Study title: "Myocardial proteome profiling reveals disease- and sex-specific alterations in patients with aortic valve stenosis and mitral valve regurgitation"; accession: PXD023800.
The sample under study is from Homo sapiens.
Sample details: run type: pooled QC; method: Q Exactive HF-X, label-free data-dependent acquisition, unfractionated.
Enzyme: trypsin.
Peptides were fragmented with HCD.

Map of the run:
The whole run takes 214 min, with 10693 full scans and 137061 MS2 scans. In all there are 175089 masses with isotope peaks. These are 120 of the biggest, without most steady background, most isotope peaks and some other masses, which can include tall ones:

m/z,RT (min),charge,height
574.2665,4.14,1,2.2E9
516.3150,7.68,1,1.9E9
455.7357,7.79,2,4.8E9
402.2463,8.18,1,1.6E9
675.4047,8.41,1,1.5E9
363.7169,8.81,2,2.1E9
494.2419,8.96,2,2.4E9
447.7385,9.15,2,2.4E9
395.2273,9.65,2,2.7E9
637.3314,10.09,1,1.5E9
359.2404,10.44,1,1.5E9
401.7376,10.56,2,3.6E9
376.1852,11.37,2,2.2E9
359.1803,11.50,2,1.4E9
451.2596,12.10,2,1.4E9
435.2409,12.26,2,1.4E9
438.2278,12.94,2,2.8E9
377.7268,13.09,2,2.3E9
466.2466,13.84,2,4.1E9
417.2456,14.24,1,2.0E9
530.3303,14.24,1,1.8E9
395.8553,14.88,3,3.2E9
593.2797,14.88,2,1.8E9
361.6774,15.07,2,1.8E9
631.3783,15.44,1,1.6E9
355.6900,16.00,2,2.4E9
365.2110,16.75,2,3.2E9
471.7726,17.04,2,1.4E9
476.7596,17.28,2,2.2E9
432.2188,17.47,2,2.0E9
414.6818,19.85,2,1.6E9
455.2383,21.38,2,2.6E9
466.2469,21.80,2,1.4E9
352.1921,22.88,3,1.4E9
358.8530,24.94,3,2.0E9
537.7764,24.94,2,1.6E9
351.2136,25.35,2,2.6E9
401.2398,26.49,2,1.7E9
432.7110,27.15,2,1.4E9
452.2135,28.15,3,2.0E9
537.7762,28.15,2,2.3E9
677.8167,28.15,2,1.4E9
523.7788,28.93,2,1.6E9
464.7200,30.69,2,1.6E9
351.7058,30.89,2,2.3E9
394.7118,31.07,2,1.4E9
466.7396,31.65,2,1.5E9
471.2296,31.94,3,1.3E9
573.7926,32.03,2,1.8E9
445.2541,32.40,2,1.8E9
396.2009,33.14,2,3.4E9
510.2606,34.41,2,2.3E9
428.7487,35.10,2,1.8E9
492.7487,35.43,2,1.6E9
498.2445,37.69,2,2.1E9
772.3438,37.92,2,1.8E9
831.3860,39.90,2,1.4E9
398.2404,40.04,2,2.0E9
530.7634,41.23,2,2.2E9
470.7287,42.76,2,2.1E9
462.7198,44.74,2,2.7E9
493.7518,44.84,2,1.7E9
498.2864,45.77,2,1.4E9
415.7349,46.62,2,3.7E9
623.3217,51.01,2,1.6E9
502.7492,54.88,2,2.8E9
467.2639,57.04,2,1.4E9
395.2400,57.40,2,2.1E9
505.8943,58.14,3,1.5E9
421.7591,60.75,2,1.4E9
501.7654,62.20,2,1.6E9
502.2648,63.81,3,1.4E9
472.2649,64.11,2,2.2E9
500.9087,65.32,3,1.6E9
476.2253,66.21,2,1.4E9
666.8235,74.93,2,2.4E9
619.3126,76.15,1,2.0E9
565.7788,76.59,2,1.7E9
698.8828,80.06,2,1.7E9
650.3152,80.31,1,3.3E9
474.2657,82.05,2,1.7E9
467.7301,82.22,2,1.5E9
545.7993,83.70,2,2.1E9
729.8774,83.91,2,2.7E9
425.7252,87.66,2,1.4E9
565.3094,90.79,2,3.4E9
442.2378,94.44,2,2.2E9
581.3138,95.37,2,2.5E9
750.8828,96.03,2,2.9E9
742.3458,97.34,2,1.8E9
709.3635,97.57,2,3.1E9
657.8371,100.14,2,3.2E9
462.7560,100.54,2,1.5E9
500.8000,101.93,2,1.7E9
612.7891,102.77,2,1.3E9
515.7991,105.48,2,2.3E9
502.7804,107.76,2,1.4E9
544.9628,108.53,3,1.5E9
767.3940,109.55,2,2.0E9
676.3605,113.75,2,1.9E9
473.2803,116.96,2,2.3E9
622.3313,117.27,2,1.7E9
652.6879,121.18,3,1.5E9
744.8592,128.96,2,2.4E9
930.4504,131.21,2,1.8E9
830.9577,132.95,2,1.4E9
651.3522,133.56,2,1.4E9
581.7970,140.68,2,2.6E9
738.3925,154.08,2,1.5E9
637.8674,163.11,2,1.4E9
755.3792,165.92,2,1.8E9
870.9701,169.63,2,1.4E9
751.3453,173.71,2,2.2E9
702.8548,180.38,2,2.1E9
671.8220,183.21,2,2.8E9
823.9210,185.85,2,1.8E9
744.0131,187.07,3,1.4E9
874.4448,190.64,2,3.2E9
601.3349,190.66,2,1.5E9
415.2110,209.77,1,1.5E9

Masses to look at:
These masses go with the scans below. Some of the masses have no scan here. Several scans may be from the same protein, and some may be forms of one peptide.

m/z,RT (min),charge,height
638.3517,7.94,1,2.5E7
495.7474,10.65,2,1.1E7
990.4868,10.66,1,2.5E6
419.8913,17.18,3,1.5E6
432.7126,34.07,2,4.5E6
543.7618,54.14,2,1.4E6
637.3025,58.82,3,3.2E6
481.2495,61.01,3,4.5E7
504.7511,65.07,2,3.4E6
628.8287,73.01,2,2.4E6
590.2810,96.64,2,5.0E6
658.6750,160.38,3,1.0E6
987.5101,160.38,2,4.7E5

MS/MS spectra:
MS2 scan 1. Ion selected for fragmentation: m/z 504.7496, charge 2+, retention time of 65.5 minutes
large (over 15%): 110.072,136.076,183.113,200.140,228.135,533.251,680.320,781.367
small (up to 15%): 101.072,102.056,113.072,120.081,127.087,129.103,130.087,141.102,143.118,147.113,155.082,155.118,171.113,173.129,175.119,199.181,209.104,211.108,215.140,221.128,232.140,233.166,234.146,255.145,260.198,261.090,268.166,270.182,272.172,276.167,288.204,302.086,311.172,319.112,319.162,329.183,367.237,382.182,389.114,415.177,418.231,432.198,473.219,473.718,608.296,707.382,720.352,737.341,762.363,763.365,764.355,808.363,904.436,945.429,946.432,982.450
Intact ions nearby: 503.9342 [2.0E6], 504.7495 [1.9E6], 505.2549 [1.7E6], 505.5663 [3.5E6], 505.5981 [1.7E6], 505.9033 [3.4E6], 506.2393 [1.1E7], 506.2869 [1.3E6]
Identified fragments: 175.119 [y1]; 272.172 [y2]; 432.198 [y3]; 533.251 [y4]; 680.320 [y5]; 781.367 [y6]; 228.135 [b2]; 329.183 [b3]; 255.145 [y2-NH3]; 415.177 [y3-NH3]; 382.182 [y6-H2O++]; 211.108 [b2-NH3]; 311.172 [b3-H2O]; 200.140 [a2]; 215.140 [int IT]; 120.081 [imm F]
Top hit: NITFTC[+57.0215]PR
Estimated probability: 99%
Other candidates: n/a
From: Isoform 4 of Microtubule-associated protein 4 (MAP4, P27816-4)

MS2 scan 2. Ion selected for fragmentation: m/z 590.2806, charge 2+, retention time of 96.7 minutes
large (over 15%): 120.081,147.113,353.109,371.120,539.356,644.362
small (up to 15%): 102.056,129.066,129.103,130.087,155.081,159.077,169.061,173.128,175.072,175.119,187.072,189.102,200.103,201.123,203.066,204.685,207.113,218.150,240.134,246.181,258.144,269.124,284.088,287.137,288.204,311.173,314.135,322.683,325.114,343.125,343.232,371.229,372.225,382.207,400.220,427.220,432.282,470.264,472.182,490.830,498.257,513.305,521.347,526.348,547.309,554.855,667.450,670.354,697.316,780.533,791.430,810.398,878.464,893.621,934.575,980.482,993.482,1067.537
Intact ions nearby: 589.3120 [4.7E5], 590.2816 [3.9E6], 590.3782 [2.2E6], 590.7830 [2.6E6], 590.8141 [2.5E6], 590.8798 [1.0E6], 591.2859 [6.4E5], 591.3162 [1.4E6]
Identified fragments: 147.113 [y1]; 218.150 [y2]; 432.282 [y4]; 547.309 [y5]; 644.362 [y6]; 322.683 [y6++]; 791.430 [y7]; 878.464 [y8]; 993.482 [y9]; 187.072 [b2]; 129.103 [y1-H2O]; 130.087 [y1-NH3]; 201.123 [y2-NH3]; 169.061 [b2-H2O]; 284.088 [b3-H2O]; 371.120 [b4-H2O]; 102.056 [a1]; 159.077 [a2]; 175.072 [int DS-CO]; 203.066 [int DS]; 314.135 [int PDT]; 427.220 [int PDTL]; 498.257 [int PDTLA]; 120.081 [imm F]
Top hit: EGDSFPDTLAK
Estimated probability: 99%
Other candidates: n/a
From: Isoform 4 of Microtubule-associated protein 4 (MAP4, P27816-4)
Probable second peptide in the scan: ISGLIYEETR, 2+, precursor 590.81. Ions: 175.119 [y1]; 258.144 [b3]; 371.229 [b4]; 697.316 [y5]; 810.398 [y6]; 1067.537 [y9]

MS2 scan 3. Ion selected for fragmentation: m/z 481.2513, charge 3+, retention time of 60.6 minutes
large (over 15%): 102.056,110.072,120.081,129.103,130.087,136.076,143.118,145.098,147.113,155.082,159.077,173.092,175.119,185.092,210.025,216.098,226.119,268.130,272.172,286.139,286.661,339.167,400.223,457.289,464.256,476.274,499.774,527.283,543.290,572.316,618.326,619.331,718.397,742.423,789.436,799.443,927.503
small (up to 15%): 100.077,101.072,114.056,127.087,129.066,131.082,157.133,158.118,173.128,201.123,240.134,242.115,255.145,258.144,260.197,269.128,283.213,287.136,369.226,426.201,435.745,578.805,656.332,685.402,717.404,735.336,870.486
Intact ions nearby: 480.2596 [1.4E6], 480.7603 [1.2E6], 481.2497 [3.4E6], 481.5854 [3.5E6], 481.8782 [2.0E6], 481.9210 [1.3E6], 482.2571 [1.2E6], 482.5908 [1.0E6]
Identified fragments: 175.119 [y1]; 272.172 [y2]; 457.289 [y4]; 572.316 [y5]; 286.661 [y5++]; 685.402 [y6]; 742.423 [y7]; 799.443 [y8]; 400.223 [y8++]; 870.486 [y9]; 435.745 [y9++]; 927.503 [y10]; 464.256 [y10++]; 499.774 [y11++]; 543.290 [y12++]; 578.805 [y13++]; 114.056 [b1]; 185.092 [b2]; 286.139 [b3]; 255.145 [y2-NH3]; 656.332 [y15-NH3++]; 268.130 [b3-H2O]; 339.167 [b4-H2O]; 426.201 [b5-H2O]; 258.144 [a3]; 101.072 [int AG-CO]; 129.066 [int AG]; 131.082 [int AS-CO]; 145.098 [int AT-CO]; 155.082 [int AT-H2O]; 159.077 [int AS]; 173.092 [int AT]; 216.098 [int SAG]; 287.136 [int ASAG]
Top hit: [+42.0106]-AATASAGAGGIDGKPR
Estimated probability: 99%
Other candidates: n/a
From: Mitochondrial 2-oxoglutarate/malate carrier protein (SLC25A11, Q02978)

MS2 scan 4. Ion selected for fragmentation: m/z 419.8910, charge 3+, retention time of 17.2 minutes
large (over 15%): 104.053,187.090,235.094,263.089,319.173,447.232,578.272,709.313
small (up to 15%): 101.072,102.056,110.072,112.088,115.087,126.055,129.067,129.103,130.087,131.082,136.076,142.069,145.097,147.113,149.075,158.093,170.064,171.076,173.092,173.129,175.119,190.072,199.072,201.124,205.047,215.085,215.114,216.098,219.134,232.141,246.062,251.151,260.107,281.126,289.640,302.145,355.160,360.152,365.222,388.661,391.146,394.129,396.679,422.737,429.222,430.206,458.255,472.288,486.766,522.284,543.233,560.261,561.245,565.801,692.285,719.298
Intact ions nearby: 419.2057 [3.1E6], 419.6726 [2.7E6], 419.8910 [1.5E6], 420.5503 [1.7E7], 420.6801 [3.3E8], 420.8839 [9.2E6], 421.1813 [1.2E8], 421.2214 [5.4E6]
Identified fragments: no assignments
Top hit: no reliable match

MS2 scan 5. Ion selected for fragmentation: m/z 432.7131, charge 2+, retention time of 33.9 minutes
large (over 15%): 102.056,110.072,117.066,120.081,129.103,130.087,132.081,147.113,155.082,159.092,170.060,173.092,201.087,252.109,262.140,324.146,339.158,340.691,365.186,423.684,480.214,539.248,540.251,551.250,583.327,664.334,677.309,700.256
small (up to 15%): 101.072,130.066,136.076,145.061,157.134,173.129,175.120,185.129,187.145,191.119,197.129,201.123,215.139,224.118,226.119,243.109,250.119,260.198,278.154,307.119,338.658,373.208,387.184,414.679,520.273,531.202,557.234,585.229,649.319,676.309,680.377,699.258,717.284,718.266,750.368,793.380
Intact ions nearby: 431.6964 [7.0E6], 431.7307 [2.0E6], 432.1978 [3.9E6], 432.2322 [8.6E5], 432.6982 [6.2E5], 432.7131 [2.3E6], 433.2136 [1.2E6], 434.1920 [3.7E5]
Identified fragments: 147.113 [y1]; 278.154 [y2]; 365.186 [y3]; 480.214 [y4]; 551.250 [y5]; 664.334 [y6]; 793.380 [y7]; 201.087 [b2]; 129.103 [y1-H2O]; 130.087 [y1-NH3]; 173.092 [a2]; 102.056 [imm E]
Top hit: AELADSMK
Estimated probability: 90%
Other candidates: n/a
From: Isoform 4 of Microtubule-associated protein 4 (MAP4, P27816-4)

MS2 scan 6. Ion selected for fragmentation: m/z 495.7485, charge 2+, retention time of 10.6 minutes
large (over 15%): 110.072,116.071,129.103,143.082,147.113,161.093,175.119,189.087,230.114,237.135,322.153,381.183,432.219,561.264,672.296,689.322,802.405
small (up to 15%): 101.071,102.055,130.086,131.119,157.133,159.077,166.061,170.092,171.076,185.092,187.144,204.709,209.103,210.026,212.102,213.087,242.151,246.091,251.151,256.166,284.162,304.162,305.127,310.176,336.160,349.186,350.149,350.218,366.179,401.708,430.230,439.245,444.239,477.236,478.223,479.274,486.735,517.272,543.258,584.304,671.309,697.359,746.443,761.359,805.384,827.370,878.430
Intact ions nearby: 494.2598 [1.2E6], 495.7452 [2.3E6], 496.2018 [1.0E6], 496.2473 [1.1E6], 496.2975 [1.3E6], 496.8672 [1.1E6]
Identified fragments: 175.119 [y1]; 304.162 [y2]; 432.219 [y3]; 561.264 [y4]; 689.322 [y5]; 802.405 [y6]; 401.708 [y6++]; 189.087 [b2]; 430.230 [b4]; 543.258 [y4-H2O]; 671.309 [y5-H2O]; 672.296 [y5-NH3]; 336.160 [y5-H2O++]; 171.076 [b2-H2O]; 284.162 [b3-H2O]; 161.093 [a2]; 242.151 [int IQ]; 101.071 [imm Q]; 102.055 [imm E]
Top hit: STIQEQER
Estimated probability: 99%
Other candidates: n/a
From: Isoform 4 of Microtubule-associated protein 4 (MAP4, P27816-4) (or a close relative)

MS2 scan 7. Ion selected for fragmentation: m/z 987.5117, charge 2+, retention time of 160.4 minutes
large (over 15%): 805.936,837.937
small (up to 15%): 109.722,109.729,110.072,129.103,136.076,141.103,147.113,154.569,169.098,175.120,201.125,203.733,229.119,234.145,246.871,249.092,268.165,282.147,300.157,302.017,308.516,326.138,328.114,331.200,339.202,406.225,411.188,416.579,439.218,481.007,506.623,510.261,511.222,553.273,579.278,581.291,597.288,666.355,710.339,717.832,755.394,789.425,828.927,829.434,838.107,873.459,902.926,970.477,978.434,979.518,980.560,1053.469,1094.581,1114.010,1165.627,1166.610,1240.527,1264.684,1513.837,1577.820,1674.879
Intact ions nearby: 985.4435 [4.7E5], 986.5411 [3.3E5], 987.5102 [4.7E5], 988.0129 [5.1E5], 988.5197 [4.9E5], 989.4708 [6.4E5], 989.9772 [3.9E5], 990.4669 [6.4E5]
Identified fragments: 147.113 [y1]; 234.145 [y2]; 406.225 [y4]; 553.273 [y5]; 666.355 [y6]; 1094.581 [y10]; 1165.627 [y11]; 1264.684 [y12]; 1577.820 [y15]; 1674.879 [y16]; 837.937 [y16++]; 873.459 [y17++]; 229.119 [b2]; 300.157 [b3]; 581.291 [b6]; 710.339 [b7]; 129.103 [y1-H2O]; 805.936 [y16-CH4SO++]; 828.927 [y16-H2O++]; 829.434 [y16-NH3++]; 282.147 [b3-H2O]; 201.125 [a2]; 141.103 [int AP-CO]; 169.098 [int AP]; 249.092 [int M[+15.9949]T]; 411.188 [int PPSE]; 510.261 [int PPSEV]
Top hit: VEAPPSEVADTLVIM[+15.9949]TASK
Estimated probability: 99%
Other candidates: n/a
From: Isoform 4 of Microtubule-associated protein 4 (MAP4, P27816-4)

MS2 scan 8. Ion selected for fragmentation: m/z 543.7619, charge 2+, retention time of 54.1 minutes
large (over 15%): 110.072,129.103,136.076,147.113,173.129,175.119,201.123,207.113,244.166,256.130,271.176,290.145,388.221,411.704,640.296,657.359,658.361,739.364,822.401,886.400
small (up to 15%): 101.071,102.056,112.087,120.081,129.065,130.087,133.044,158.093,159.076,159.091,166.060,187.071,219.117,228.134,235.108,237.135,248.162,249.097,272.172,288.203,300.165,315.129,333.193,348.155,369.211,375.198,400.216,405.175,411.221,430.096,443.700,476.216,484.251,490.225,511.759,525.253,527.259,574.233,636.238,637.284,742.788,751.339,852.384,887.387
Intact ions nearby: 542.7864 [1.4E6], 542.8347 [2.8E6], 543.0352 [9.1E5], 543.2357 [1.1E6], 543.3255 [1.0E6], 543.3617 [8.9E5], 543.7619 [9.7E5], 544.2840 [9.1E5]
Identified fragments: 147.113 [y1]; 248.162 [y2]; 411.221 [y3]; 640.296 [y5]; 739.364 [y6]; 886.400 [y7]; 443.700 [y7++]; 201.123 [b2]; 348.155 [b3]; 129.103 [y1-H2O]; 130.087 [y1-NH3]; 822.401 [y7-CH4SO]; 411.704 [y7-CH4SO++]; 173.129 [a2]; 511.759 [parent-CH4SO++]; 136.076 [imm Y]
Top hit: SLM[+15.9949]VDNYTK
Estimated probability: 99%
Other candidates: n/a
From: Isoform 4 of Microtubule-associated protein 4 (MAP4, P27816-4)

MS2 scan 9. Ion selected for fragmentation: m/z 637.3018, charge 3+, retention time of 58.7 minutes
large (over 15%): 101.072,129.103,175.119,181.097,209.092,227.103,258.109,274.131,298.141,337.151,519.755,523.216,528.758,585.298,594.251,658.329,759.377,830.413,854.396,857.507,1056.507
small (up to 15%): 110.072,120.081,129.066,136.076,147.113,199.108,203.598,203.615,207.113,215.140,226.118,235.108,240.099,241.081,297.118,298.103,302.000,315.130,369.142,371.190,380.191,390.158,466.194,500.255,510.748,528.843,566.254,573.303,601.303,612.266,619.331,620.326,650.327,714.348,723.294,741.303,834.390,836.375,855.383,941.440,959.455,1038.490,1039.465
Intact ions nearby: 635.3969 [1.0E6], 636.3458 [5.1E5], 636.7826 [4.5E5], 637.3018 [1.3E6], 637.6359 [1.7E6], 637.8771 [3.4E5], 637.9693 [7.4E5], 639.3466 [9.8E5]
Identified fragments: 175.119 [y1]; 500.255 [y4]; 601.303 [y5]; 658.329 [y6]; 759.377 [y7]; 380.191 [y7++]; 830.413 [y8]; 959.455 [y9]; 1056.507 [y10]; 528.758 [y10++]; 585.298 [y11++]; 227.103 [b2]; 612.266 [b6]; 741.303 [b7]; 854.396 [b8]; 371.190 [y7-H2O++]; 941.440 [y9-H2O]; 1038.490 [y10-H2O]; 1039.465 [y10-NH3]; 519.755 [y10-H2O++]; 209.092 [b2-H2O]; 337.151 [b3-H2O]; 466.194 [b4-H2O]; 523.216 [b5-H2O]; 594.251 [b6-H2O]; 723.294 [b7-H2O]; 836.375 [b8-H2O]; 199.108 [a2]; 129.066 [int GA]; 226.118 [int PQ]; 240.099 [int QE-H2O]; 258.109 [int QE]; 297.118 [int QEG-H2O]; 298.141 [int PEA]; 315.130 [int QEG]; 101.072 [imm Q]; 110.072 [imm H]
Top hit: EPQEGAELPEATGTTSHR
Estimated probability: 99%
Other candidates: n/a
From: Isoform 2 of Sarcalumenin (SRL, Q86TD4-1)

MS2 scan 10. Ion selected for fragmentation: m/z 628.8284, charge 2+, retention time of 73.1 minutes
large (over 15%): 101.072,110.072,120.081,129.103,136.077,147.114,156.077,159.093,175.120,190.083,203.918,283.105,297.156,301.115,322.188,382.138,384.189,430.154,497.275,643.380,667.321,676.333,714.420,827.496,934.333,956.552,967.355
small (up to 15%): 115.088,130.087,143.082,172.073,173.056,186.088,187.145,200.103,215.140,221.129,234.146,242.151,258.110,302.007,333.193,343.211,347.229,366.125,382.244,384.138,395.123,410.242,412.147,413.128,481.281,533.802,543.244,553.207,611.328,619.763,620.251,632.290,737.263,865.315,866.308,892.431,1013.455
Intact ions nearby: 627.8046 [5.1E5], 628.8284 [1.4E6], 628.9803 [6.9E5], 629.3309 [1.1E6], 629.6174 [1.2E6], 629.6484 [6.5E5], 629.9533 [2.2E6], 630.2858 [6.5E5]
Identified fragments: 147.114 [y1]; 234.146 [y2]; 347.229 [y3]; 643.380 [y6]; 322.188 [y6++]; 714.420 [y7]; 827.496 [y8]; 956.552 [y9]; 173.056 [b2]; 301.115 [b3]; 430.154 [b4]; 543.244 [b5]; 129.103 [y1-H2O]; 130.087 [y1-NH3]; 533.802 [y10-H2O++]; 283.105 [b3-H2O]; 412.147 [b4-H2O]; 413.128 [b4-NH3]; 892.431 [b9-H2O]; 186.088 [int GQ]; 200.103 [int AQ]; 242.151 [int QI]; 258.110 [int QE]; 297.156 [int PAQ]; 410.242 [int PAQI]; 497.275 [int PAQIS]; 101.072 [imm Q]
Top hit: N[+0.9840]GQEIAPAQISK
Estimated probability: 95%
Other candidates: n/a
From: Isoform 4 of Microtubule-associated protein 4 (MAP4, P27816-4)

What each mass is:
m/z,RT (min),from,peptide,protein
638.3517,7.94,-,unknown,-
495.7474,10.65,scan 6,STIQEQER,MAP4 (or a close relative)
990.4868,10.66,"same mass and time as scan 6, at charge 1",STIQEQER,MAP4 (or a close relative)
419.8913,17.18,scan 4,unknown,-
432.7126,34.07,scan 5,AELADSMK,MAP4
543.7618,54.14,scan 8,SLM[+15.9949]VDNYTK,MAP4
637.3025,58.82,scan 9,EPQEGAELPEATGTTSHR,SRL
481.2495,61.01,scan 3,[+42.0106]-AATASAGAGGIDGKPR,SLC25A11
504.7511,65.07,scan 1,NITFTC[+57.0215]PR,MAP4
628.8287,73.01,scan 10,N[+0.9840]GQEIAPAQISK,MAP4
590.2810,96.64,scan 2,EGDSFPDTLAK,MAP4
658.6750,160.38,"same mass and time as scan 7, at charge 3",VEAPPSEVADTLVIM[+15.9949]TASK,MAP4
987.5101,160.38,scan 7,VEAPPSEVADTLVIM[+15.9949]TASK,MAP4

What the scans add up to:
- Scans 1, 2, 5, 6, 7, 8 and 10: 7 peptides of Isoform 4 of Microtubule-associated protein 4 (MAP4, P27816-4). These scans cover residues 20-27, 60-91, 138-145, 308-326 and 387-394 of its 872 residues. 1 of the peptides could also come from a close relative.